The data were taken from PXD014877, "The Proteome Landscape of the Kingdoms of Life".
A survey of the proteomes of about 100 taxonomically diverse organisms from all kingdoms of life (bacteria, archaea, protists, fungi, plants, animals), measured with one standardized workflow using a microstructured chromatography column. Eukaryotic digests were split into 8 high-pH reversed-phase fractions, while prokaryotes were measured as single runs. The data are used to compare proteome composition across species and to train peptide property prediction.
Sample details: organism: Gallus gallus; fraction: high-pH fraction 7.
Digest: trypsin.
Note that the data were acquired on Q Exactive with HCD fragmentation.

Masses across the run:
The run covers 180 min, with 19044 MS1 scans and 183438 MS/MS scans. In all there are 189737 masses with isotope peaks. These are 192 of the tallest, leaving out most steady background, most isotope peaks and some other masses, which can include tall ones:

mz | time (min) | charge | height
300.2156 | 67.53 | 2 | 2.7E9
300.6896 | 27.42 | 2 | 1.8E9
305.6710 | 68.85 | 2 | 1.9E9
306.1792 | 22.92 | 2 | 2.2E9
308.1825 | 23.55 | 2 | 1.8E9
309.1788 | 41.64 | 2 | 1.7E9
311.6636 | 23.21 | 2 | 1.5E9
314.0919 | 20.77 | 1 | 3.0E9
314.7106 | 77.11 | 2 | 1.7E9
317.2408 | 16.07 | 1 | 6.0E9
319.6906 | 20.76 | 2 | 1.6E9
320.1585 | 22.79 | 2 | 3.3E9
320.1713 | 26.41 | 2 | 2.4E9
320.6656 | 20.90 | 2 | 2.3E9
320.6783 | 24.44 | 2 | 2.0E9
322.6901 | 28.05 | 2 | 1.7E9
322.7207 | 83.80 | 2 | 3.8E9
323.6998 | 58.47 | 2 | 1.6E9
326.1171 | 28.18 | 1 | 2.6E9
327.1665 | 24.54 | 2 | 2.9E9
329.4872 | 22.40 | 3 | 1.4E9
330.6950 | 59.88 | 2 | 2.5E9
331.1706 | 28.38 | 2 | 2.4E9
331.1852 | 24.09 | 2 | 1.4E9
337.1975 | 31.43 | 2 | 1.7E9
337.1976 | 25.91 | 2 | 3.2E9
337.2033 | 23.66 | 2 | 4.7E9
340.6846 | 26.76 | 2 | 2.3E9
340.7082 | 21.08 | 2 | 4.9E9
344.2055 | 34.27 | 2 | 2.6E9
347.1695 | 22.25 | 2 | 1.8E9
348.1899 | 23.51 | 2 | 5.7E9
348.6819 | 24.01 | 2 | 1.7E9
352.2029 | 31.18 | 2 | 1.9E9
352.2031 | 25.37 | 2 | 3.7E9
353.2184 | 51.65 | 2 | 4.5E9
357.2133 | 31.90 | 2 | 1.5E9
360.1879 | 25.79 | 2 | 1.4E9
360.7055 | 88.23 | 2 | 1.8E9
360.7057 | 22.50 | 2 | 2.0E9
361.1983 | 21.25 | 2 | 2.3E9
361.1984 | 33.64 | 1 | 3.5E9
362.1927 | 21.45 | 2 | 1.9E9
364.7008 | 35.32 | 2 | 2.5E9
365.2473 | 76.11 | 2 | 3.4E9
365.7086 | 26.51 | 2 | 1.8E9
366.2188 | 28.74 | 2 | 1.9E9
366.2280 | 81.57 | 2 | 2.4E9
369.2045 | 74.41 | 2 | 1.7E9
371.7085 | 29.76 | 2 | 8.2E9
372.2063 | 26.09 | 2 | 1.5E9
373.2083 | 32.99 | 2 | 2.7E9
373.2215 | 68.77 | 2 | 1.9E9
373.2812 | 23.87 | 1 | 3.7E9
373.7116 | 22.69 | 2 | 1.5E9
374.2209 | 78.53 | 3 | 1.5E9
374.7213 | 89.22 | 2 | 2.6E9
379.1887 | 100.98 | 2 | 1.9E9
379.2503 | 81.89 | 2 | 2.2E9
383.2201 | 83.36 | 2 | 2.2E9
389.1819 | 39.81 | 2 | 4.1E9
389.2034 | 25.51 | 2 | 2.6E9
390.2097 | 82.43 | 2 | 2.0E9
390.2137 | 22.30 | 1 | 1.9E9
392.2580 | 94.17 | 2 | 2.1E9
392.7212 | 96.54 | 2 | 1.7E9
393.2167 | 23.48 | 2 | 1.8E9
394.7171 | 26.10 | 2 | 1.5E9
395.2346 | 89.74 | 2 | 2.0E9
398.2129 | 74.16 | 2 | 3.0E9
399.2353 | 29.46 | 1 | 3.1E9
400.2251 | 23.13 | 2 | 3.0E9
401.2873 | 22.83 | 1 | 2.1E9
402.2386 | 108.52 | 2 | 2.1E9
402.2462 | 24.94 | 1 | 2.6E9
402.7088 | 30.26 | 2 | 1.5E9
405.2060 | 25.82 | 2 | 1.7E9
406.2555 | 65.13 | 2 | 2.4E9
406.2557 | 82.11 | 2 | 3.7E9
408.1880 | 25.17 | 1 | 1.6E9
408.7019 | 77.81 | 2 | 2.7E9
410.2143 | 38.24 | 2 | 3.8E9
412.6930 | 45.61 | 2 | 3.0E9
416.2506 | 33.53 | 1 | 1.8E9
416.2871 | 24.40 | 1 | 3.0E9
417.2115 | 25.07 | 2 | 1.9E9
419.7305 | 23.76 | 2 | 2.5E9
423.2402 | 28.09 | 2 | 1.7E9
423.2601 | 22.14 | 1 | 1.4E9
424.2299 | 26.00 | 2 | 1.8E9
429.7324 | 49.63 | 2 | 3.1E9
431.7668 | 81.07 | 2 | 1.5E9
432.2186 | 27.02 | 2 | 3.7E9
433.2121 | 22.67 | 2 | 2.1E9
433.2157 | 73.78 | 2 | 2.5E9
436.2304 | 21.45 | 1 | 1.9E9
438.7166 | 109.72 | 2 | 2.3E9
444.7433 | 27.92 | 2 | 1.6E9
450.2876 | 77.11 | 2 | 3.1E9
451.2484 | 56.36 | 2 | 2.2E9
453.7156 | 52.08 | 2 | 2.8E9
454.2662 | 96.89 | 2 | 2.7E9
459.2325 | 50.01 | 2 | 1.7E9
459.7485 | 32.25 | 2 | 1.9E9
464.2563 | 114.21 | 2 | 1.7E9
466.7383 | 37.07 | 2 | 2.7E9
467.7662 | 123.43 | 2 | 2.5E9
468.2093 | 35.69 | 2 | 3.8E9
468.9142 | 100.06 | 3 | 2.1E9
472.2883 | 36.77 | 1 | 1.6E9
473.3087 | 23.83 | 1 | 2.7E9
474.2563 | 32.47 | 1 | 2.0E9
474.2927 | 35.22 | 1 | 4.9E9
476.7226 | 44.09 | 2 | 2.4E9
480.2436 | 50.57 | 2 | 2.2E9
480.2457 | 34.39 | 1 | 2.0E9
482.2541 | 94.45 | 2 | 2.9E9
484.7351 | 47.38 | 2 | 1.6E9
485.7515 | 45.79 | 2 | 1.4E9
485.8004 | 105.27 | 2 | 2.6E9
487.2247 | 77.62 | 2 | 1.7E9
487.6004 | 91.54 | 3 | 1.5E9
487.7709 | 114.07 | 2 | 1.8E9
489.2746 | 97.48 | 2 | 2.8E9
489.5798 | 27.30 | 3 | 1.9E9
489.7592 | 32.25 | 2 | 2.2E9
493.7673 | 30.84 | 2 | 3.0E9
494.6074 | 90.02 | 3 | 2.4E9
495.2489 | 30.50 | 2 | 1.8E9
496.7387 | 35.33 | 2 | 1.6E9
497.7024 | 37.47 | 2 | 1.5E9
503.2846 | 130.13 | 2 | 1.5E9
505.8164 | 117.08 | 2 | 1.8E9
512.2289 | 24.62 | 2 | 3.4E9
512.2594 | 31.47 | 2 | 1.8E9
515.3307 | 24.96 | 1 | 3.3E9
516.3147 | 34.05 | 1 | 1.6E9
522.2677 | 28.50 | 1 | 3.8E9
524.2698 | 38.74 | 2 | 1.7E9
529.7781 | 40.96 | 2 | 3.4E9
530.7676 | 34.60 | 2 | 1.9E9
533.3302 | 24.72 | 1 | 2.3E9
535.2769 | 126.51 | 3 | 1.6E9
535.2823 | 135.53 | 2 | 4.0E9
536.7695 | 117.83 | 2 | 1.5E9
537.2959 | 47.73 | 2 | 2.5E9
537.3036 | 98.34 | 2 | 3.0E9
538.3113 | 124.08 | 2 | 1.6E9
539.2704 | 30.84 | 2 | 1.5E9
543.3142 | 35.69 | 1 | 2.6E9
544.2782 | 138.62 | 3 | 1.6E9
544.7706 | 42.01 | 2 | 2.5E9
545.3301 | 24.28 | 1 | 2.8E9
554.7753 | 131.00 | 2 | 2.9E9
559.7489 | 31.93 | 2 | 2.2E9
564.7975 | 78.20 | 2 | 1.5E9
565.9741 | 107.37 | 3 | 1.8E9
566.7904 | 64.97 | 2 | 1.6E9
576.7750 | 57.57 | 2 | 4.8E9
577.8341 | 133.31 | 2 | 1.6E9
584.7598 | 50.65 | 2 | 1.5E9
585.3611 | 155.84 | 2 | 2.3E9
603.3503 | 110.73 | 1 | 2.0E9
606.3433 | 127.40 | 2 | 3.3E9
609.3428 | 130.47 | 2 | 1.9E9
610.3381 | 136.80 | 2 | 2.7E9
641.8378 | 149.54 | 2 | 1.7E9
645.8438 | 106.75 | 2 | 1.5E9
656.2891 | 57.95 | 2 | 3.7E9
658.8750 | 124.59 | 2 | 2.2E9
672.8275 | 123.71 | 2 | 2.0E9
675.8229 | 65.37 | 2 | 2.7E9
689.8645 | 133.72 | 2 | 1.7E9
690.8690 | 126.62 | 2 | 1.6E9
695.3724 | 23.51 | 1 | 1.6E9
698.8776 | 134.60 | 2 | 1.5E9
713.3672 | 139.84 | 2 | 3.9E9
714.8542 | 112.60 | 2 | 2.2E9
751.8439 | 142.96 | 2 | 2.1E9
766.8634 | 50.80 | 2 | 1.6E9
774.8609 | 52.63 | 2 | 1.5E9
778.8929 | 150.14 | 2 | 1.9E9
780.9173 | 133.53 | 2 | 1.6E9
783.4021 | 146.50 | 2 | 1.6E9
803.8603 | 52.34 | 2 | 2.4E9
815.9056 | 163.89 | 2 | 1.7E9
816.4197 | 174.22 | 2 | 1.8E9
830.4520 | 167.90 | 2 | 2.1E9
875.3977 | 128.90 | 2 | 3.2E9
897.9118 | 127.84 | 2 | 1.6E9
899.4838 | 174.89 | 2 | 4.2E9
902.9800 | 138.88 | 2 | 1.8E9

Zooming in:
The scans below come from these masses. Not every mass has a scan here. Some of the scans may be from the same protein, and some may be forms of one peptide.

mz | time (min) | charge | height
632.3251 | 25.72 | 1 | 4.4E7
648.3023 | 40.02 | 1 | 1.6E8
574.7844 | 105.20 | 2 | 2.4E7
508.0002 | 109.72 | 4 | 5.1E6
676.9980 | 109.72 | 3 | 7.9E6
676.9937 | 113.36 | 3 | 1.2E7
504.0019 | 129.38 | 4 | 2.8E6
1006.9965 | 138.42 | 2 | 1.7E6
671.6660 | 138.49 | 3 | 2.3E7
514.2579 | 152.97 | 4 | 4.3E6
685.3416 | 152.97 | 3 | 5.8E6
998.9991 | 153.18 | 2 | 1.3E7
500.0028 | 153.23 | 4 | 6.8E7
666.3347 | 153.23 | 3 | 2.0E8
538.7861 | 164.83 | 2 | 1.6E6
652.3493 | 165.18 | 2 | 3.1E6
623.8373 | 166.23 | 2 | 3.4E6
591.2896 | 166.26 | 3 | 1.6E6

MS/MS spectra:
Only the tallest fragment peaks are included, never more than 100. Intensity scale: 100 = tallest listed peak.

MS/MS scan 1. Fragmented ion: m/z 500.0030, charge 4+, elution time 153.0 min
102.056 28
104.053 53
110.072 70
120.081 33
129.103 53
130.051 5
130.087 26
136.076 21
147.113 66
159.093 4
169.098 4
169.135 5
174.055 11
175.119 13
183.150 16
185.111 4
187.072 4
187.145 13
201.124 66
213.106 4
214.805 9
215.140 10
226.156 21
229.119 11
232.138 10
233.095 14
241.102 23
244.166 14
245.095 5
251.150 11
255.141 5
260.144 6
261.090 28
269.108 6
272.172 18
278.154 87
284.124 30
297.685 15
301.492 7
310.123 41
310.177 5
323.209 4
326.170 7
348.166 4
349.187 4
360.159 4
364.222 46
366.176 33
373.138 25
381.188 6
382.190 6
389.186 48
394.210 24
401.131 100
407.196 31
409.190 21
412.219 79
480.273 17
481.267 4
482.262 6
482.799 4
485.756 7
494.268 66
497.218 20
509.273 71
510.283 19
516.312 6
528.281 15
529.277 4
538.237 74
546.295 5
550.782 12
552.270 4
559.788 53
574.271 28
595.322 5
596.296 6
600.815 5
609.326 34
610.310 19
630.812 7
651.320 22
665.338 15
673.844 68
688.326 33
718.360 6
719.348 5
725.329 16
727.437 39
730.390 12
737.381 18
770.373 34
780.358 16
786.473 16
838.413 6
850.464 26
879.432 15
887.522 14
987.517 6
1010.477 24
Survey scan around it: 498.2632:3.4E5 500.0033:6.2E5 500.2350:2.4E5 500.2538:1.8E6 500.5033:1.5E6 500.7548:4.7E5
Explained peaks: 147.113 is y1; 278.154 is y2; 407.196 is y3; 538.237 is y4; 651.320 is y5; 780.358 is y6; 879.432 is y7; 1010.477 is y8; 574.271 is y9^2+; 630.812 is y10^2+; 688.326 is y11^2+; 226.156 is b2; 412.219 is b4; 509.273 is b5; 255.141 is b5^2+; 737.381 is b7; 850.464 is b8; 987.517 is b9; 494.268 is b9^2+; 559.788 is b10^2+; 609.326 is b11^2+; 673.844 is b12^2+; 730.390 is b13^2+; 129.103 is y1-H2O; 130.087 is y1-NH3; 260.144 is y2-H2O; 389.186 is y3-H2O; 394.210 is b4-H2O; 485.756 is b9-NH3^2+; 550.782 is b10-H2O^2+; 600.815 is b11-NH3^2+; 665.338 is b12-NH3^2+; 187.072 is GE internal; 201.124 is ID-CO internal; 229.119 is ID internal; 233.095 is ME-CO internal; 251.150 is LH internal; 261.090 is ME internal; 269.108 is HM internal; 284.124 is PGE internal; 326.170 is PID internal; 360.159 is MVE internal; 366.176 is DLH internal; 382.190 is LHM internal; 497.218 is DLHM internal; 102.056 is immonium E; 104.053 is immonium M; 110.072 is immonium H
Assignment: KPGEPIDLHMVEIMEMK
How sure: 99%
From: T-complex protein 1 subunit zeta (CCT6, Q5ZJ54)

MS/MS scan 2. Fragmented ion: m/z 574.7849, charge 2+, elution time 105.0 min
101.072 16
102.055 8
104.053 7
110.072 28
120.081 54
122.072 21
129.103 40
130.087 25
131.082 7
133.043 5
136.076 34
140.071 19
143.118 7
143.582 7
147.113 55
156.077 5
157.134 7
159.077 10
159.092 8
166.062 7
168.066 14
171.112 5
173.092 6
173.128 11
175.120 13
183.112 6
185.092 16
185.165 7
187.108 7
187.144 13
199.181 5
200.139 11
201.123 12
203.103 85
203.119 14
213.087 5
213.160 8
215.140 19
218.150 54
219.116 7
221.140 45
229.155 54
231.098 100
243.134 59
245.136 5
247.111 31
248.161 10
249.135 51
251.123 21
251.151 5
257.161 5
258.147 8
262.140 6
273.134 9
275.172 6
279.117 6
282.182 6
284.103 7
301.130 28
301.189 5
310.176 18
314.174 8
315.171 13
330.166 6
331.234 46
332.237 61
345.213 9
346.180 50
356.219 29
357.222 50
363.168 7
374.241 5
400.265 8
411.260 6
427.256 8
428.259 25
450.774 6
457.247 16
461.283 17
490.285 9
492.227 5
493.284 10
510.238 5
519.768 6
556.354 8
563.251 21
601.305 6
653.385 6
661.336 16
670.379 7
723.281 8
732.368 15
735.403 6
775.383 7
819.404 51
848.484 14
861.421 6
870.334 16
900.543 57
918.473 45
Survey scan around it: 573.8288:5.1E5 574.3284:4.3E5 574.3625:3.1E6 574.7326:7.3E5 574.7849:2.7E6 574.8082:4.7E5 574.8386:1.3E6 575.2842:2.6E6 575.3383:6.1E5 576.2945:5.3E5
Explained peaks: 147.113 is y1; 310.176 is y2; 457.247 is y3; 661.336 is y5; 732.368 is y6; 819.404 is y7; 918.473 is y8; 231.098 is b2; 330.166 is b3; 129.103 is y1-H2O; 130.087 is y1-NH3; 213.087 is b2-H2O; 203.103 is a2; 258.147 is VSA internal; 363.168 is SAGF internal; 102.055 is immonium E; 120.081 is immonium F; 136.076 is immonium Y
Assignment: TEVSAGFFYK
How sure: 99%
From: T-complex protein 1 subunit zeta (CCT6, Q5ZJ54)

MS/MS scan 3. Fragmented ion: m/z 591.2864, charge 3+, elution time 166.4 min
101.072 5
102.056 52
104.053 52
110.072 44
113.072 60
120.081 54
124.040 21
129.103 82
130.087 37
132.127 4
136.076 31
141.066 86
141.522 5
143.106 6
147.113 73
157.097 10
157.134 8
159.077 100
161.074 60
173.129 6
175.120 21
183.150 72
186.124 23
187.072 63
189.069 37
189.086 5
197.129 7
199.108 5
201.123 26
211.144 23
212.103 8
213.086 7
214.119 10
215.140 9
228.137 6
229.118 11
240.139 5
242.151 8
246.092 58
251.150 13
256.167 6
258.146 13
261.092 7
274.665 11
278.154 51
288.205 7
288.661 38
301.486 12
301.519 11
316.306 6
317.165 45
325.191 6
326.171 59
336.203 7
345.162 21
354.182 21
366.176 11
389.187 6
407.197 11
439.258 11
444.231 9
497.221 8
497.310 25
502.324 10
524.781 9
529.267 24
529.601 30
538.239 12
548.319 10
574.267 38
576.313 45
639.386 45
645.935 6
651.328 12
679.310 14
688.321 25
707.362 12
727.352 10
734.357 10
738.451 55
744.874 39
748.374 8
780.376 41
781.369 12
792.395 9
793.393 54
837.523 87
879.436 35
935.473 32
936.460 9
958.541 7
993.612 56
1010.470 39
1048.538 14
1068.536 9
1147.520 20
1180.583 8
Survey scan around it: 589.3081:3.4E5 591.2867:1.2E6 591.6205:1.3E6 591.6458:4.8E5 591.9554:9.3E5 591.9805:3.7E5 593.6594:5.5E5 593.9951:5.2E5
Relative to scan 1, the neutral mass is about 225.15 Da lighter. Recurring here: scan 1's y3, y4, y5, y6, y7, y8, y9^2+ and y11^2+. Shifted by that mass: scan 1's b4 to 187.072 (b2 here).
Explained peaks: 147.113 is y1; 278.154 is y2; 407.197 is y3; 538.239 is y4; 651.328 is y5; 780.376 is y6; 879.436 is y7; 1010.470 is y8; 1147.520 is y9; 574.267 is y9^2+; 688.321 is y11^2+; 744.874 is y12^2+; 793.393 is y13^2+; 529.267 is y13^3+; 187.072 is b2; 129.103 is y1-H2O; 130.087 is y1-NH3; 389.187 is y3-H2O; 317.165 is y5-H2O^2+; 497.221 is y8-NH3^2+; 679.310 is y11-H2O^2+; 159.077 is a2; 326.171 is PID internal; 366.176 is DLH internal; 439.258 is PIDL internal; 576.313 is PIDLH internal; 102.056 is immonium E; 104.053 is immonium M; 110.072 is immonium H; 529.601 is y13^3+ 13C
Assignment: GEPIDLHMVEIMEMK
How sure: 99%
From: T-complex protein 1 subunit zeta (CCT6, Q5ZJ54)

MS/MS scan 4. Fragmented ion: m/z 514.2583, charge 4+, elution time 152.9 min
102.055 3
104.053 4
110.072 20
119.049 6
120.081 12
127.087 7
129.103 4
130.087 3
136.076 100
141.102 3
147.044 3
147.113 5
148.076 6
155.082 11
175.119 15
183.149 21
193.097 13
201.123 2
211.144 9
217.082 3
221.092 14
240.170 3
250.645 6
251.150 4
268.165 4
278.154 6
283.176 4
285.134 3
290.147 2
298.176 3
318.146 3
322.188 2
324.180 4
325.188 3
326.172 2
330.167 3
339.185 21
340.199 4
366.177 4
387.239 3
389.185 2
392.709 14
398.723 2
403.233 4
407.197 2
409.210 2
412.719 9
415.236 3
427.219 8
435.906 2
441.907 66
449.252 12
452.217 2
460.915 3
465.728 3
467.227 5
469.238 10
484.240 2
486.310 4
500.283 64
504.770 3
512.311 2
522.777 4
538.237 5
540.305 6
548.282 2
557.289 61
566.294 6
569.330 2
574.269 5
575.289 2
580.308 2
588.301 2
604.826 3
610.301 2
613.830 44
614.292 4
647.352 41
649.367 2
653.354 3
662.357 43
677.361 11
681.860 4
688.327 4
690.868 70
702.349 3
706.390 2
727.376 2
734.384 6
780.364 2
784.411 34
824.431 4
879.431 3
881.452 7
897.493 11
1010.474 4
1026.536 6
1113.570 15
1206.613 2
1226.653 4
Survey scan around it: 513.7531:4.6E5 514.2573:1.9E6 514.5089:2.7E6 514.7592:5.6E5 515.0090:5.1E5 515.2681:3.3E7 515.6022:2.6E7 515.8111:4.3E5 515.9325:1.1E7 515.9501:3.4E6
Relative to scan 1, this peptide measures about 57.02 Da heavier. The peaks in common include scan 1's y2, y3, y4, y6, y7, y8, y9^2+ and y11^2+. Moved by the same mass, divided by the ion's charge: that scan's b2 to 283.176, b4 to 469.238, b5 to 566.294, b9^2+ to 522.777, b10^2+ to 588.301.
Explained peaks: 147.113 is y1; 278.154 is y2; 407.197 is y3; 538.237 is y4; 780.364 is y6; 879.431 is y7; 1010.474 is y8; 574.269 is y9^2+; 688.327 is y11^2+; 283.176 is b2; 340.199 is b3; 469.238 is b4; 566.294 is b5; 522.777 is b9^2+; 588.301 is b10^2+; 702.349 is b12^2+; 129.103 is y1-H2O; 130.087 is y1-NH3; 389.185 is y3-H2O; 322.188 is b3-H2O; 452.217 is b4-NH3; 548.282 is b5-H2O; 662.357 is b6-NH3; 1026.536 is b9-H2O; 102.055 is immonium E; 104.053 is immonium M; 110.072 is immonium H
Assignment: K(+57.02)PGEPIDLHMVEIMEMK
How sure: 50%
Other contenders: (+57.02)-KPGEPIDLHMVEIMEMK, probability 20%; another sequence or form, probability 30%
From: T-complex protein 1 subunit zeta (CCT6, Q5ZJ54), if the peptide is right

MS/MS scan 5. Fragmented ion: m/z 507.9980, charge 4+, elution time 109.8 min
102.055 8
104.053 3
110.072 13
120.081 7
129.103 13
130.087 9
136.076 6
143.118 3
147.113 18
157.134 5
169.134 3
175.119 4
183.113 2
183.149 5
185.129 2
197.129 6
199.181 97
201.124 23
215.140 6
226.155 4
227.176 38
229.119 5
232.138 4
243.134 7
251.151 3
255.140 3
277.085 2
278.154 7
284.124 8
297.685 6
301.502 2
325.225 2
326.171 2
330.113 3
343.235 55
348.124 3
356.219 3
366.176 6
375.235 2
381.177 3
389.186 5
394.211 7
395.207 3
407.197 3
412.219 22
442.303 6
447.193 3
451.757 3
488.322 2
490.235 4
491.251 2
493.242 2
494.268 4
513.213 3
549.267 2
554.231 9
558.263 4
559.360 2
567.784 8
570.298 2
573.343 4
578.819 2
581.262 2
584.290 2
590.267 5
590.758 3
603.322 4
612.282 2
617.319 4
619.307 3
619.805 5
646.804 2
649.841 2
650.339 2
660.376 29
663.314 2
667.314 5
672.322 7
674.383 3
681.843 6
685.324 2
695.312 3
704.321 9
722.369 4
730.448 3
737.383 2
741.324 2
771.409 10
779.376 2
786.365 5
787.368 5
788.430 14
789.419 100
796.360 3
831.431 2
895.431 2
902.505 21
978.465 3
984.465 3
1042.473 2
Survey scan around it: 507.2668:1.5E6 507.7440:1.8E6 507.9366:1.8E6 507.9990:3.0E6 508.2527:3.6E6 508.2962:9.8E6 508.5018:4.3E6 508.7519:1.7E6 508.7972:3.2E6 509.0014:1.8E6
Relative to scan 1, the neutral mass is about 31.98 Da heavier. Shared peaks include scan 1's b2, b4, b5^2+, b7, b9^2+, y1, y2 and y3. Moved by the same mass, divided by the ion's charge: scan 1's y8 to 1042.473, y9^2+ to 590.267, y10^2+ to 646.804, y11^2+ to 704.321.
Explained peaks: 147.113 is y1; 278.154 is y2; 407.197 is y3; 554.231 is y4; 667.314 is y5; 796.360 is y6; 895.431 is y7; 1042.473 is y8; 590.267 is y9^2+; 646.804 is y10^2+; 704.321 is y11^2+; 226.155 is b2; 412.219 is b4; 255.140 is b5^2+; 737.383 is b7; 494.268 is b9^2+; 567.784 is b10^2+; 617.319 is b11^2+; 681.843 is b12^2+; 129.103 is y1-H2O; 130.087 is y1-NH3; 389.186 is y3-H2O; 490.235 is y4-CH4SO; 603.322 is y5-CH4SO; 831.431 is y7-CH4SO; 978.465 is y8-CH4SO; 558.263 is y9-CH4SO^2+; 581.262 is y9-H2O^2+; 672.322 is y11-CH4SO^2+; 695.312 is y11-H2O^2+; 394.211 is b4-H2O; 284.124 is PGE internal; 326.171 is PID internal; 366.176 is DLH internal; 381.177 is PGEP internal; 513.213 is DLHM(+15.99) internal; 102.055 is immonium E; 104.053 is immonium M; 110.072 is immonium H
Assignment: KPGEPIDLHM(+15.99)VEIM(+15.99)EMK
How sure: 99%
From: T-complex protein 1 subunit zeta (CCT6, Q5ZJ54)
Another precursor seems to contribute: LLESMVPVK (2+, m/z 508.30): 227.176 is b2; 343.235 is y3; 356.219 is b3; 442.303 is y4; 573.343 is y5; 660.376 is y6; 789.419 is y7; 902.505 is y8

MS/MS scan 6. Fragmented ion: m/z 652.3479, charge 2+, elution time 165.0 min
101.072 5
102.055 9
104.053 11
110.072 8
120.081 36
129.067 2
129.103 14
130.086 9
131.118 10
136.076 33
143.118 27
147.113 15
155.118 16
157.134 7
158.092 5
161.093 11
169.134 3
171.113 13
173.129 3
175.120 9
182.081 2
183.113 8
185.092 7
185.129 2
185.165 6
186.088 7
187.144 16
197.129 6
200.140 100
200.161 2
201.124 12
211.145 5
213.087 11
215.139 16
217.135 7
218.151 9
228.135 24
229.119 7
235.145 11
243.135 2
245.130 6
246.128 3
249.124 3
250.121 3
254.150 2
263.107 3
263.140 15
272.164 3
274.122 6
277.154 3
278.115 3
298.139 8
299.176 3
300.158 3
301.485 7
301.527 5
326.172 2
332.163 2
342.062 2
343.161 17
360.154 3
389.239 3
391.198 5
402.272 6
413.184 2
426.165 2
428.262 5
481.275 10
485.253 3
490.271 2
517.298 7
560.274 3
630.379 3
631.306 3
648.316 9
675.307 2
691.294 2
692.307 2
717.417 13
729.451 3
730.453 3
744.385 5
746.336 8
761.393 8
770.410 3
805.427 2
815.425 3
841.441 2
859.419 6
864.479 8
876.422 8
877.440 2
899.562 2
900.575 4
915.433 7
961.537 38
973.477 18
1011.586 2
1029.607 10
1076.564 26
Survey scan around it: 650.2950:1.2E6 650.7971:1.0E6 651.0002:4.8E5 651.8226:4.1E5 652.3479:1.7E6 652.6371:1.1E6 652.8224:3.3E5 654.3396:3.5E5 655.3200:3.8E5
Explained peaks: 147.113 is y1; 218.151 is y2; 402.272 is y4; 517.298 is y5; 630.379 is y6; 717.417 is y7; 864.479 is y8; 961.537 is y9; 481.275 is y9^2+; 1076.564 is y10; 228.135 is b2; 343.161 is b3; 973.477 is b9; 129.103 is y1-H2O; 130.086 is y1-NH3; 201.124 is y2-NH3; 200.140 is a2; 157.134 is AL-CO internal; 185.092 is DP-CO internal; 185.129 is AL internal; 213.087 is DP internal; 217.135 is PF-CO internal; 229.119 is ID internal; 245.130 is PF internal; 300.158 is LDA internal; 326.172 is IDP internal; 332.163 is PFS internal; 360.154 is DPF internal; 560.274 is PFSLD internal; 631.306 is PFSLDA internal; 120.081 is immonium F
Assignment: (+57.02)-GIDPFSLDALAK
How sure: 70%
Other contenders: another sequence or form, probability 30%
From: T-complex protein 1 subunit zeta (CCT6, Q5ZJ54) (or a close relative), if the peptide is right

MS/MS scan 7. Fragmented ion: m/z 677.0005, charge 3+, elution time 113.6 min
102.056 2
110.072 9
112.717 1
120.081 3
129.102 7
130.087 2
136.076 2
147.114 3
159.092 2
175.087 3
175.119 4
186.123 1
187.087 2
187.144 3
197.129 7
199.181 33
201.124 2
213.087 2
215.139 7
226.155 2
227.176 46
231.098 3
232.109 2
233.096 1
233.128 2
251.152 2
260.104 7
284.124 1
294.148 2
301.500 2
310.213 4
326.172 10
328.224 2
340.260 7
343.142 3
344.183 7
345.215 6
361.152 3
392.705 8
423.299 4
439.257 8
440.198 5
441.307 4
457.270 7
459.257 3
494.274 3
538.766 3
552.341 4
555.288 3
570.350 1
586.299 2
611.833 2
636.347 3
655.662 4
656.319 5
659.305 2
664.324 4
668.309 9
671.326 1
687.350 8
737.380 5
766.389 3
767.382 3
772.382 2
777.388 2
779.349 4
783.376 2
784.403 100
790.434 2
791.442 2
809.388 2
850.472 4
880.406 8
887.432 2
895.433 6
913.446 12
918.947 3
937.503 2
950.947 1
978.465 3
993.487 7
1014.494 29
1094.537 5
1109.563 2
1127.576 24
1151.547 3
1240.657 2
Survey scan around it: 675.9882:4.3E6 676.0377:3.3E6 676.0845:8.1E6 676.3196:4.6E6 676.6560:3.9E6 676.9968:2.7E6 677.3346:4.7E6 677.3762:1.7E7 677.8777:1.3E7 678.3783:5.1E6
Same neutral mass as scan 5, at another charge, but 4 min later. A modification may sit on another residue here, which would move the fragments between the two sites. Recurring here: that scan's b2, b7, b9^2+, y1 and y7.
Explained peaks: 147.114 is y1; 294.148 is y2; 895.433 is y7; 809.388 is y13^2+; 950.947 is y16^2+; 226.155 is b2; 737.380 is b7; 850.472 is b8; 494.274 is b9^2+; 129.102 is y1-H2O; 130.087 is y1-NH3; 978.465 is y8-CH4SO; 777.388 is y13-CH4SO^2+; 918.947 is y16-CH4SO^2+; 655.662 is precursor-CH4SO^3+; 671.326 is precursor-NH3^3+; 102.056 is immonium E; 110.072 is immonium H
Assignment: KPGEPIDLHM(+15.99)VEIMEM(+15.99)K
How sure: 80%
Other contenders: KPGEPIDLHM(+15.99)VEIM(+15.99)EMK, probability 10%; another sequence or form, probability 10%
From: T-complex protein 1 subunit zeta (CCT6, Q5ZJ54)

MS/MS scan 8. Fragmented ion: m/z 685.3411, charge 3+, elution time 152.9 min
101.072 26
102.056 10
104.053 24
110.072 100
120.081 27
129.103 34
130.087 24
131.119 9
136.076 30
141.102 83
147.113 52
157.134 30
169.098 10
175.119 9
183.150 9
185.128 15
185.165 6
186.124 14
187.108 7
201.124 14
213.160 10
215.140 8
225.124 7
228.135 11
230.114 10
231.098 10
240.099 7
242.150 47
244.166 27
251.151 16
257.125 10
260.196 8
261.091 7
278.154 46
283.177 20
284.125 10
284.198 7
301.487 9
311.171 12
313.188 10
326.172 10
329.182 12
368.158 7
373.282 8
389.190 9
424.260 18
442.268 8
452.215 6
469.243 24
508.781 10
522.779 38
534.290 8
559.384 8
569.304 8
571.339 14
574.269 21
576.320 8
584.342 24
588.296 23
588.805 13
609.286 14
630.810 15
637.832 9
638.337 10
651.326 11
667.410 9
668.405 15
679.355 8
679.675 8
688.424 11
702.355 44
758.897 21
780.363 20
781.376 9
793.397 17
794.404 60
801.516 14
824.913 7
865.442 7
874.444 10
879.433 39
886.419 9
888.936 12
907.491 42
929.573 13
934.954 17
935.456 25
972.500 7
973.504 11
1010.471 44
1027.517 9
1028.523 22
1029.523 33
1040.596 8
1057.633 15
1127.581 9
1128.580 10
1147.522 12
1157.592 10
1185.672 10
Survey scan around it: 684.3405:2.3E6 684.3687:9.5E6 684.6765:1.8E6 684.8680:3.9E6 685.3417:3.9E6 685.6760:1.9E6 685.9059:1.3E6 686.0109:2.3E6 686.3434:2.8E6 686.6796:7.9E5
Against scan 1, this peptide measures about 57.02 Da heavier. Recurring here: scan 1's y1, y2, y5, y6, y7, y8, y9^2+ and y10^2+. Moved by the same mass, divided by the ion's charge: that scan's b2 to 283.177, b4 to 469.243, b7 to 794.404, b8 to 907.491, b9^2+ to 522.779.
Explained peaks: 147.113 is y1; 278.154 is y2; 651.326 is y5; 780.363 is y6; 879.433 is y7; 1010.471 is y8; 1147.522 is y9; 574.269 is y9^2+; 630.810 is y10^2+; 793.397 is y13^2+; 886.419 is y15^2+; 934.954 is y16^2+; 283.177 is b2; 469.243 is b4; 794.404 is b7; 907.491 is b8; 522.779 is b9^2+; 588.296 is b10^2+; 637.832 is b11^2+; 702.355 is b12^2+; 758.897 is b13^2+; 888.936 is b15^2+; 129.103 is y1-H2O; 130.087 is y1-NH3; 389.190 is y3-H2O; 452.215 is b4-NH3; 1027.517 is b9-NH3; 1157.592 is b10-H2O; 679.675 is precursor-NH3^3+; 251.151 is LH internal; 261.091 is ME internal; 284.125 is PGE internal; 326.172 is PID internal; 609.286 is PGEPID internal; 102.056 is immonium E; 104.053 is immonium M; 110.072 is immonium H; 638.337 is b11^2+ 13C; 935.456 is y16^2+ 13C
Assignment: K(+57.02)PGEPIDLHMVEIMEMK
How sure: 85%
Other contenders: another sequence or form, probability 15%
From: T-complex protein 1 subunit zeta (CCT6, Q5ZJ54)

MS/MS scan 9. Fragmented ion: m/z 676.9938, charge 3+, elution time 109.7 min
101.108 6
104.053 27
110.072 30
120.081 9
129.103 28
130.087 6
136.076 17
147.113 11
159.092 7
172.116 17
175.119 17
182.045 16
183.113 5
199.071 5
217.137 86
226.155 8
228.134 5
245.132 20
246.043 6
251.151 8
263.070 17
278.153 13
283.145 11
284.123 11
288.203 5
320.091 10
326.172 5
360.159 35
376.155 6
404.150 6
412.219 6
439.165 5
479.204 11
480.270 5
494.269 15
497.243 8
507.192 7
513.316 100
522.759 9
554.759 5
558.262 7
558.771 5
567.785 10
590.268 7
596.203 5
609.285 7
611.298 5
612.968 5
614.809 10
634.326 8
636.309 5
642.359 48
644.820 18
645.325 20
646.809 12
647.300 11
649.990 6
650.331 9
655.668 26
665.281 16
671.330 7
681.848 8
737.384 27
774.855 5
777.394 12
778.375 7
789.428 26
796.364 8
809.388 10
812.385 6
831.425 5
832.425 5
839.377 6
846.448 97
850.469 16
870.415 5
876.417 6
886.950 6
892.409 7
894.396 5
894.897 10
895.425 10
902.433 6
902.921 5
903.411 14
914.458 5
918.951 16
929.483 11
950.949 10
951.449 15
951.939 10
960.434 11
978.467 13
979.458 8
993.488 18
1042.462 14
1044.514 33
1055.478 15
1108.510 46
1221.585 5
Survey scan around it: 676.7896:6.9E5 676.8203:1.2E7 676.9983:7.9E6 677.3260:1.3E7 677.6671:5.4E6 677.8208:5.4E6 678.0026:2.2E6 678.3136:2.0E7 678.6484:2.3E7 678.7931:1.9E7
Same neutral mass as scan 5, in a different charge state and at about the same time. Recurring here: that scan's b12^2+, y1, y2, y6, y7, y8, y9^2+ and y10^2+.
Explained peaks: 147.113 is y1; 278.153 is y2; 796.364 is y6; 895.425 is y7; 1042.462 is y8; 590.268 is y9^2+; 646.809 is y10^2+; 809.388 is y13^2+; 902.433 is y15^2+; 950.949 is y16^2+; 226.155 is b2; 412.219 is b4; 737.384 is b7; 850.469 is b8; 494.269 is b9^2+; 567.785 is b10^2+; 681.848 is b12^2+; 876.417 is b15^2+; 129.103 is y1-H2O; 130.087 is y1-NH3; 831.425 is y7-CH4SO; 978.467 is y8-CH4SO; 558.262 is y9-CH4SO^2+; 614.809 is y10-CH4SO^2+; 777.394 is y13-CH4SO^2+; 918.951 is y16-CH4SO^2+; 101.108 is a1; 655.668 is precursor-CH4SO^3+; 671.330 is precursor-NH3^3+; 104.053 is immonium M; 110.072 is immonium H; 951.449 is y16^2+ 13C
Assignment: KPGEPIDLHM(+15.99)VEIM(+15.99)EMK
How sure: 90%
From: T-complex protein 1 subunit zeta (CCT6, Q5ZJ54)

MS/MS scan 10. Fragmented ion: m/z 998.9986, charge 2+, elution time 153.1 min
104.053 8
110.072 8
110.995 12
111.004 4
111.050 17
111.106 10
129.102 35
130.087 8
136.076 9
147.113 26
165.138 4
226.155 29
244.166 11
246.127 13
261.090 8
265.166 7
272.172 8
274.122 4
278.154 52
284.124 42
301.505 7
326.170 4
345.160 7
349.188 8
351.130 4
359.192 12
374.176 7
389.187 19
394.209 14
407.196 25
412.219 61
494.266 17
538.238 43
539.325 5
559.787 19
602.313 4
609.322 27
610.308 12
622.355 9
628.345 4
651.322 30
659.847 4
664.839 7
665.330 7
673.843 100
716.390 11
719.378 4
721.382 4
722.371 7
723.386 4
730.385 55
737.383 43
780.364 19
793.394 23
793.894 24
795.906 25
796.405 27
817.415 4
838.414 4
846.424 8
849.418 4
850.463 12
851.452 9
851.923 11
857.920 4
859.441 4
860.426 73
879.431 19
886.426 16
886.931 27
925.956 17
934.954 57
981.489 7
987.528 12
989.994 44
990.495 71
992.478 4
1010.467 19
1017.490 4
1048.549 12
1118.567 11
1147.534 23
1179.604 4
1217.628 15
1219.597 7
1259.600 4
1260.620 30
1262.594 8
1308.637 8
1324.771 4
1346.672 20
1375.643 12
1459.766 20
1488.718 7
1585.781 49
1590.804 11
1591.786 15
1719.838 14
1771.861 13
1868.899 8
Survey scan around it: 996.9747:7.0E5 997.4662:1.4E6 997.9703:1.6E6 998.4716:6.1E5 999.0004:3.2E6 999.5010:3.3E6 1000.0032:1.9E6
Same neutral mass as scan 1, in a different charge state and at about the same time. The peaks in common include scan 1's y1, y2, y3, y4, y5, y6, y7 and y8.
Explained peaks: 147.113 is y1; 278.154 is y2; 407.196 is y3; 538.238 is y4; 651.322 is y5; 780.364 is y6; 879.431 is y7; 1010.467 is y8; 1147.534 is y9; 1260.620 is y10; 1375.643 is y11; 1488.718 is y12; 1585.781 is y13; 793.394 is y13^2+; 857.920 is y14^2+; 886.426 is y15^2+; 1868.899 is y16; 934.954 is y16^2+; 226.155 is b2; 412.219 is b4; 622.355 is b6; 737.383 is b7; 850.463 is b8; 987.528 is b9; 494.266 is b9^2+; 1118.567 is b10; 559.787 is b10^2+; 1217.628 is b11; 609.322 is b11^2+; 1346.672 is b12; 673.843 is b12^2+; 1459.766 is b13; 730.385 is b13^2+; 1590.804 is b14; 795.906 is b14^2+; 1719.838 is b15; 860.426 is b15^2+; 925.956 is b16^2+; 129.102 is y1-H2O; 130.087 is y1-NH3; 389.187 is y3-H2O; 265.166 is b3-H2O; 394.209 is b4-H2O; 719.378 is b7-H2O; 664.839 is b12-H2O^2+; 665.330 is b12-NH3^2+; 721.382 is b13-H2O^2+; 989.994 is precursor-H2O^2+; 990.495 is precursor-NH3^2+; 261.090 is ME internal; 284.124 is PGE internal; 326.170 is PID internal; 374.176 is EIM internal; 104.053 is immonium M; 110.072 is immonium H; 793.894 is y13^2+ 13C; 796.405 is b14^2+ 13C; 886.931 is y15^2+ 13C
Assignment: KPGEPIDLHMVEIMEMK
How sure: 99%
From: T-complex protein 1 subunit zeta (CCT6, Q5ZJ54)

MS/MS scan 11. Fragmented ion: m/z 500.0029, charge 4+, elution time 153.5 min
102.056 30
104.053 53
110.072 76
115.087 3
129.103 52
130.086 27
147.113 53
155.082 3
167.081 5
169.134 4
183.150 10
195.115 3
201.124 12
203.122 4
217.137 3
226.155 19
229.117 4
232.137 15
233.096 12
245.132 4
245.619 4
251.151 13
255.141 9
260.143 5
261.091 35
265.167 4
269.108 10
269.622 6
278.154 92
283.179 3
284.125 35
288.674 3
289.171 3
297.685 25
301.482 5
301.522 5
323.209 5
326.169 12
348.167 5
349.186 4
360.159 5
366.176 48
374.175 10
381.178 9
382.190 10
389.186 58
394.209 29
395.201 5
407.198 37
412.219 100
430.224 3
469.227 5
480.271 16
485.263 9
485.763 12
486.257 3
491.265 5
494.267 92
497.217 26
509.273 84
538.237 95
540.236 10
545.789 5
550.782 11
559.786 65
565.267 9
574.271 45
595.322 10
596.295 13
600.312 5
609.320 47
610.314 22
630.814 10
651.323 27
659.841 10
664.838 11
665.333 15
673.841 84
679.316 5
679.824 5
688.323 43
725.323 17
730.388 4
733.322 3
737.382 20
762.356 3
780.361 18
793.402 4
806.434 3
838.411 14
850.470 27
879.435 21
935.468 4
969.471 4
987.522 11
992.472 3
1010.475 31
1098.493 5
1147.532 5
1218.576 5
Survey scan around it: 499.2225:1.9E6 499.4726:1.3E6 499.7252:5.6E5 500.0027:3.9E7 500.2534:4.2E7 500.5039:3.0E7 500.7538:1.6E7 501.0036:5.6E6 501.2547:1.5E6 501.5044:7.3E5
Same neutral mass as scan 10, at another charge and at about the same time. Recurring here: that scan's y3, y4, y5, y6, y7, y8, y9 and y13^2+.
Explained peaks: 147.113 is y1; 278.154 is y2; 407.198 is y3; 538.237 is y4; 269.622 is y4^2+; 651.323 is y5; 326.169 is y5^2+; 780.361 is y6; 879.435 is y7; 1010.475 is y8; 1147.532 is y9; 574.271 is y9^2+; 630.814 is y10^2+; 688.323 is y11^2+; 793.402 is y13^2+; 226.155 is b2; 283.179 is b3; 412.219 is b4; 509.273 is b5; 255.141 is b5^2+; 737.382 is b7; 850.470 is b8; 987.522 is b9; 494.267 is b9^2+; 559.786 is b10^2+; 609.320 is b11^2+; 673.841 is b12^2+; 730.388 is b13^2+; 129.103 is y1-H2O; 130.086 is y1-NH3; 260.143 is y2-H2O; 389.186 is y3-H2O; 762.356 is y6-H2O; 992.472 is y8-H2O; 565.267 is y9-H2O^2+; 679.316 is y11-H2O^2+; 265.167 is b3-H2O; 394.209 is b4-H2O; 491.265 is b5-H2O; 485.263 is b9-H2O^2+; 550.782 is b10-H2O^2+; 600.312 is b11-H2O^2+; 664.838 is b12-H2O^2+; 665.333 is b12-NH3^2+; 155.082 is PG internal; 201.124 is ID-CO internal; 217.137 is IM-CO internal; 229.117 is ID internal; 233.096 is ME-CO internal; 245.132 is IM internal; 251.151 is LH internal; 261.091 is ME internal; 269.108 is HM internal; 284.125 is PGE internal; 360.159 is MVE internal; 366.176 is DLH internal; 374.175 is EIM internal; 381.178 is PGEP internal; 382.190 is LHM internal; 497.217 is DLHM internal; 102.056 is immonium E; 104.053 is immonium M; 110.072 is immonium H; 679.824 is y11-H2O^2+ 13C
Assignment: KPGEPIDLHMVEIMEMK
How sure: 99%
From: T-complex protein 1 subunit zeta (CCT6, Q5ZJ54)

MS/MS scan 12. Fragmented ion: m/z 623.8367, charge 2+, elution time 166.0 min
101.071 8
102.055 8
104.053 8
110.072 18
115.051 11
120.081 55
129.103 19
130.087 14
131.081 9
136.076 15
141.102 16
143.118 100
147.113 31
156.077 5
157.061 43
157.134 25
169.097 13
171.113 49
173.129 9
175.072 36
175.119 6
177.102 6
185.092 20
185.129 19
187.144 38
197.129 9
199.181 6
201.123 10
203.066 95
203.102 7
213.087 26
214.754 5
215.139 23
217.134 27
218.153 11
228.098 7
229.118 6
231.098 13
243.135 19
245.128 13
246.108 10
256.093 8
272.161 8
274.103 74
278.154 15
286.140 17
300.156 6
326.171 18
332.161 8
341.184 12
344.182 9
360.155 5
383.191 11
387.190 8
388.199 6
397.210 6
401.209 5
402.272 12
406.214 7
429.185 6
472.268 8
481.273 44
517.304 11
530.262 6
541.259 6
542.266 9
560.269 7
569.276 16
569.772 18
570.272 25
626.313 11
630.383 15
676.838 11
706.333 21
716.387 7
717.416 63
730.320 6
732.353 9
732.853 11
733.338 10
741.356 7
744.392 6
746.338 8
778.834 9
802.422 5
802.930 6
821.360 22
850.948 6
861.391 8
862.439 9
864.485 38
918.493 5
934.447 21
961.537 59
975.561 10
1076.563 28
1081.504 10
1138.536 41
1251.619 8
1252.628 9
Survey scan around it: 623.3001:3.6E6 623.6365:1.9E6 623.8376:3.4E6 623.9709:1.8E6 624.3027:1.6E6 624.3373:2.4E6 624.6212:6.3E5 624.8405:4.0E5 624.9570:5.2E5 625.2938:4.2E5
Explained peaks: 147.113 is y1; 218.153 is y2; 402.272 is y4; 517.304 is y5; 630.383 is y6; 717.416 is y7; 864.485 is y8; 961.537 is y9; 481.273 is y9^2+; 1076.563 is y10; 171.113 is b2; 286.140 is b3; 383.191 is b4; 530.262 is b5; 129.103 is y1-H2O; 130.087 is y1-NH3; 201.123 is y2-NH3; 472.268 is y9-H2O^2+; 143.118 is a2; 300.156 is LDA internal; 326.171 is IDP internal; 332.161 is PFS internal; 360.155 is DPF internal; 387.190 is SLDA internal; 560.269 is PFSLD internal; 120.081 is immonium F
Assignment: GIDPFSLDALAK
How sure: 99%
From: T-complex protein 1 subunit zeta (CCT6, Q5ZJ54) (or a close relative)

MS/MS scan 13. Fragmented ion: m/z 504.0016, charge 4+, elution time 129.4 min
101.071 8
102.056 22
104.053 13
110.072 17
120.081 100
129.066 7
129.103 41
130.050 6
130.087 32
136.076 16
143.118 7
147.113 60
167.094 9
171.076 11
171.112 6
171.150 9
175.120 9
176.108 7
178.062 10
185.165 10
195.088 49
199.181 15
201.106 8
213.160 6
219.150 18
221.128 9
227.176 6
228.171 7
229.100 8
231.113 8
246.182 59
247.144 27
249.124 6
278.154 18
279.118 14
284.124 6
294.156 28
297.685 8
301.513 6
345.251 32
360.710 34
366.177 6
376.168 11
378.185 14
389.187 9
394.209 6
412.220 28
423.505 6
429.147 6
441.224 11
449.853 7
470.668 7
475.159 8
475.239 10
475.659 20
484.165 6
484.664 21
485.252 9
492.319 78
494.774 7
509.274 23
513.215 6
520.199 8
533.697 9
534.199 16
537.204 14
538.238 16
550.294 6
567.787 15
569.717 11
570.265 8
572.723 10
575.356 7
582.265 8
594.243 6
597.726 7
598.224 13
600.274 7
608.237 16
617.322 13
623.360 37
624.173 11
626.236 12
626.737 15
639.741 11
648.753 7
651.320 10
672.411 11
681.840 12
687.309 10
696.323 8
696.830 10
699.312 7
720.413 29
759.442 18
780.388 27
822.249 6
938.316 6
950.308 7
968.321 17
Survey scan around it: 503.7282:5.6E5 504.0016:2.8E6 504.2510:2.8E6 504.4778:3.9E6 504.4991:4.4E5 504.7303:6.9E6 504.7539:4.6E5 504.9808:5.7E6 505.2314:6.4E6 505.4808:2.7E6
Compared with scan 9, the neutral mass is about 15.98 Da lighter. Recurring here: that scan's b4, b10^2+, b12^2+, y1 and y2. Moved by the same mass, divided by the ion's charge: that scan's y9^2+ to 582.265.
Explained peaks: 147.113 is y1; 278.154 is y2; 538.238 is y4; 651.320 is y5; 582.265 is y9^2+; 696.323 is y11^2+; 412.220 is b4; 509.274 is b5; 567.787 is b10^2+; 617.322 is b11^2+; 681.840 is b12^2+; 129.103 is y1-H2O; 130.087 is y1-NH3; 389.187 is y3-H2O; 394.209 is b4-H2O; 284.124 is PGE internal; 366.177 is DLH internal; 513.215 is DLHM(+15.99) internal; 102.056 is immonium E; 104.053 is immonium M; 110.072 is immonium H; 696.830 is y11^2+ 13C
Assignment: KPGEPIDLHM(+15.99)VEIMEMK
How sure: 99%
From: T-complex protein 1 subunit zeta (CCT6, Q5ZJ54)

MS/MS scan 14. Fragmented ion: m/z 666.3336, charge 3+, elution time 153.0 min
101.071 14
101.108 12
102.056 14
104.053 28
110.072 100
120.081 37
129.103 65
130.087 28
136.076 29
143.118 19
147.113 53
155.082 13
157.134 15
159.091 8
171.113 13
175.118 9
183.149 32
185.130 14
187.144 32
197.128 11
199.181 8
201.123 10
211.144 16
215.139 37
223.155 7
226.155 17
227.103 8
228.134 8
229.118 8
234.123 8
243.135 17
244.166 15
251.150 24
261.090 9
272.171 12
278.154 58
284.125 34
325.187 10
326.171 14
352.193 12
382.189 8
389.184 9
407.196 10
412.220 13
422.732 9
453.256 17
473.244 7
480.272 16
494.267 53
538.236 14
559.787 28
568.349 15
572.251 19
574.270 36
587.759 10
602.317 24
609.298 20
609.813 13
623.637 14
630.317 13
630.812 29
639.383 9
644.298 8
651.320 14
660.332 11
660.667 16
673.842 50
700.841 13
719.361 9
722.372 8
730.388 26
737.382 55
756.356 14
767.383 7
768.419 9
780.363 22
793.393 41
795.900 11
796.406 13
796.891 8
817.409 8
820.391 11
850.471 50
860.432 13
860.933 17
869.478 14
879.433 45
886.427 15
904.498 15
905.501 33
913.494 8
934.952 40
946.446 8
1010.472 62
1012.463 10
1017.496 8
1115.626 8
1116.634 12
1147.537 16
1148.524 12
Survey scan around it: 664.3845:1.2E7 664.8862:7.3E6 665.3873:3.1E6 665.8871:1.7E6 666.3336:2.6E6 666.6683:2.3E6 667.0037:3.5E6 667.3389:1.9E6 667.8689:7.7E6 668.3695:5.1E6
The same neutral mass as scan 11, in a different charge state. The peaks in common include scan 11's y5, y6, y7, y8, y9, y9^2+, y10^2+ and y13^2+.
Explained peaks: 147.113 is y1; 278.154 is y2; 407.196 is y3; 538.236 is y4; 651.320 is y5; 780.363 is y6; 879.433 is y7; 1010.472 is y8; 1147.537 is y9; 574.270 is y9^2+; 630.812 is y10^2+; 793.393 is y13^2+; 886.427 is y15^2+; 934.952 is y16^2+; 623.637 is y16^3+; 226.155 is b2; 412.220 is b4; 737.382 is b7; 850.471 is b8; 494.267 is b9^2+; 559.787 is b10^2+; 673.842 is b12^2+; 730.388 is b13^2+; 795.900 is b14^2+; 860.432 is b15^2+; 129.103 is y1-H2O; 130.087 is y1-NH3; 389.184 is y3-H2O; 101.108 is a1; 660.332 is precursor-H2O^3+; 660.667 is precursor-NH3^3+; 155.082 is PG internal; 183.149 is PI-CO internal; 201.123 is ID-CO internal; 211.144 is PI internal; 215.139 is EI-CO internal; 223.155 is LH-CO internal; 227.103 is EP internal; 229.118 is ID internal; 243.135 is EI internal; 251.150 is LH internal; 261.090 is ME internal; 284.125 is PGE internal; 326.171 is PID internal; 382.189 is LHM internal; 473.244 is MVEI internal; 102.056 is immonium E; 104.053 is immonium M; 110.072 is immonium H; 796.406 is b14^2+ 13C; 860.933 is b15^2+ 13C
Assignment: KPGEPIDLHMVEIMEMK
How sure: 99%
From: T-complex protein 1 subunit zeta (CCT6, Q5ZJ54)

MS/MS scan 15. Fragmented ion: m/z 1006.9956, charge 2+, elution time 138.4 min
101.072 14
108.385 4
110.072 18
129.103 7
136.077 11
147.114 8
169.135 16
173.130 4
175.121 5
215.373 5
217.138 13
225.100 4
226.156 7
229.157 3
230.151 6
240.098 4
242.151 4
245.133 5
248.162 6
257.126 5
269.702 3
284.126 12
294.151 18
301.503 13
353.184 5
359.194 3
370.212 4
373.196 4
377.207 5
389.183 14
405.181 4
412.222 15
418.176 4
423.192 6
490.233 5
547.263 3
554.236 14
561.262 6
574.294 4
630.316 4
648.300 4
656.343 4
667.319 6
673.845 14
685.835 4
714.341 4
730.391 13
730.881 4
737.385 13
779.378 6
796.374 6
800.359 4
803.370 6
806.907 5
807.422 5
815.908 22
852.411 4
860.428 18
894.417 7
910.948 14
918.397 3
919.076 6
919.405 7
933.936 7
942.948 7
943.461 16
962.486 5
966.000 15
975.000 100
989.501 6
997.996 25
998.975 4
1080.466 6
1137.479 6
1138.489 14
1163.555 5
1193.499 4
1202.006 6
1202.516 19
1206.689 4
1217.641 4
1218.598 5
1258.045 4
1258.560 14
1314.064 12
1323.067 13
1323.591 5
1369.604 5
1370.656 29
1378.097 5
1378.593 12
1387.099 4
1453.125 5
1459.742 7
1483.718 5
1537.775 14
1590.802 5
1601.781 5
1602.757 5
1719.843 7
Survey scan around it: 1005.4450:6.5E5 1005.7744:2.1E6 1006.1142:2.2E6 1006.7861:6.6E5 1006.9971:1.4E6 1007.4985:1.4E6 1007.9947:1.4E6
Compared with scan 9, the neutral mass is about 15.98 Da lighter. Shared peaks include scan 9's b2, b4, b7 and y1. Shifted by that mass, divided by the ion's charge: scan 9's b12^2+ to 673.845, y16^2+ to 942.948.
Explained peaks: 147.114 is y1; 294.151 is y2; 423.192 is y3; 554.236 is y4; 667.319 is y5; 1601.781 is y13; 894.417 is y15^2+; 942.948 is y16^2+; 226.156 is b2; 412.222 is b4; 737.385 is b7; 1217.641 is b11; 673.845 is b12^2+; 1459.742 is b13; 730.391 is b13^2+; 1590.802 is b14; 1719.843 is b15; 860.428 is b15^2+; 933.936 is b16^2+; 129.103 is y1-H2O; 230.151 is y2-CH4SO; 359.194 is y3-CH4SO; 405.181 is y3-H2O; 490.233 is y4-CH4SO; 1537.775 is y13-CH4SO; 910.948 is y16-CH4SO^2+; 975.000 is precursor-CH4SO^2+; 997.996 is precursor-H2O^2+; 284.126 is PGE internal; 110.072 is immonium H
Assignment: KPGEPIDLHMVEIMEM(+15.99)K
How sure: 99%
From: T-complex protein 1 subunit zeta (CCT6, Q5ZJ54)

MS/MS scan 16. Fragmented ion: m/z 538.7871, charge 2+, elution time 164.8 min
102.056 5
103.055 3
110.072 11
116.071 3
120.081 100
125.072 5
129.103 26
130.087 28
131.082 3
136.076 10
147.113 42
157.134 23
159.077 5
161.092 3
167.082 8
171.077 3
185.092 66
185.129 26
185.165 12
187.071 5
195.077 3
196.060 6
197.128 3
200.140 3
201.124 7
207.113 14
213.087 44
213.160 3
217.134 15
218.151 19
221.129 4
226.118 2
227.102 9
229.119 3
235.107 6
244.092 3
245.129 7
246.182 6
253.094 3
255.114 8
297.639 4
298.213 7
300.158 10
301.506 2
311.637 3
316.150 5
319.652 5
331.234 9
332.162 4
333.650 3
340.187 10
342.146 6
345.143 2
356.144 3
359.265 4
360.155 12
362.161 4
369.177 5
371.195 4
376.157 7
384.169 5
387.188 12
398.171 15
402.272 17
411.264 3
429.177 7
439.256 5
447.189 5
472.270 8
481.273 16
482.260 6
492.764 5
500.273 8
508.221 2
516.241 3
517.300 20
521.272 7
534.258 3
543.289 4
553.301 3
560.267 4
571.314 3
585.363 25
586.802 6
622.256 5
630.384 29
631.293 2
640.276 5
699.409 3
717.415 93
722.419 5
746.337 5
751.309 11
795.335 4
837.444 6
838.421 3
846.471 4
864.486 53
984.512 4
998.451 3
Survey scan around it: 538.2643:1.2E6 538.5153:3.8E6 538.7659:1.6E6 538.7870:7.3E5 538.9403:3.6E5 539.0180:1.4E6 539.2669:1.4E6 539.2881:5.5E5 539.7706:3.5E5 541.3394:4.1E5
Against scan 12, this peptide measures about 170.10 Da lighter. Shared peaks include that scan's y1, y2, y4, y5, y6, y7, y8 and y9^2+. Moved by the same mass: that scan's b4 to 213.087 (b2 here), b5 to 360.155 (b3 here).
Explained peaks: 147.113 is y1; 218.151 is y2; 331.234 is y3; 402.272 is y4; 517.300 is y5; 630.384 is y6; 717.415 is y7; 864.486 is y8; 481.273 is y9^2+; 213.087 is b2; 360.155 is b3; 447.189 is b4; 746.337 is b7; 129.103 is y1-H2O; 130.087 is y1-NH3; 200.140 is y2-H2O; 201.124 is y2-NH3; 500.273 is y5-NH3; 699.409 is y7-H2O; 846.471 is y8-H2O; 472.270 is y9-H2O^2+; 195.077 is b2-H2O; 342.146 is b3-H2O; 429.177 is b4-H2O; 185.092 is a2; 332.162 is a3; 157.134 is AL-CO internal; 159.077 is DA-CO internal; 185.129 is AL internal; 187.071 is DA internal; 207.113 is FS-CO internal; 217.134 is PF-CO internal; 229.119 is LD internal; 235.107 is FS internal; 245.129 is PF internal; 300.158 is LDA internal; 316.150 is SLD internal; 371.195 is DALA internal; 387.188 is SLDA internal; 120.081 is immonium F
Assignment: DPFSLDALAK
How sure: 99%
From: T-complex protein 1 subunit zeta (CCT6, Q5ZJ54) (or a close relative)

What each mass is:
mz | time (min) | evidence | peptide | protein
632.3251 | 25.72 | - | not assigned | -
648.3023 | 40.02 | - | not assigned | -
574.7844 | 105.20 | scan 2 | TEVSAGFFYK | CCT6
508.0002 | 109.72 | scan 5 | KPGEPIDLHM(+15.99)VEIM(+15.99)EMK | CCT6
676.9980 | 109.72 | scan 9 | KPGEPIDLHM(+15.99)VEIM(+15.99)EMK | CCT6
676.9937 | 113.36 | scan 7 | KPGEPIDLHM(+15.99)VEIMEM(+15.99)K (site uncertain) | CCT6
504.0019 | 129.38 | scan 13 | KPGEPIDLHM(+15.99)VEIMEMK | CCT6
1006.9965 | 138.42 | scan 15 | KPGEPIDLHMVEIMEM(+15.99)K | CCT6
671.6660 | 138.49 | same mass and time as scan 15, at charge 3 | KPGEPIDLHMVEIMEM(+15.99)K | CCT6
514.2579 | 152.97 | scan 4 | K(+57.02)PGEPIDLHMVEIMEMK (uncertain) | CCT6, if the peptide is right
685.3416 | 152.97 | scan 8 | K(+57.02)PGEPIDLHMVEIMEMK | CCT6
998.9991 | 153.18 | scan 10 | KPGEPIDLHMVEIMEMK | CCT6
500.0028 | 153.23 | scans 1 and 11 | KPGEPIDLHMVEIMEMK | CCT6
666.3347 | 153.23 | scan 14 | KPGEPIDLHMVEIMEMK | CCT6
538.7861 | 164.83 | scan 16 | DPFSLDALAK | CCT6 (or a close relative)
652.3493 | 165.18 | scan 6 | (+57.02)-GIDPFSLDALAK (uncertain) | CCT6 (or a close relative), if the peptide is right
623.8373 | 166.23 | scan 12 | GIDPFSLDALAK | CCT6 (or a close relative)
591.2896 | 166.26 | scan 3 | GEPIDLHMVEIMEMK | CCT6

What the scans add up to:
- Scans 1, 2, 3, 5, 7, 8, 9, 10, 11, 12, 13, 14, 15 and 16: 5 peptides of T-complex protein 1 subunit zeta (CCT6, Q5ZJ54). These scans cover residues 180-196, 241-250 and 295-306 of its 530 residues. 2 of the peptides could also come from a close relative. Scans 4 and 6 may belong here too.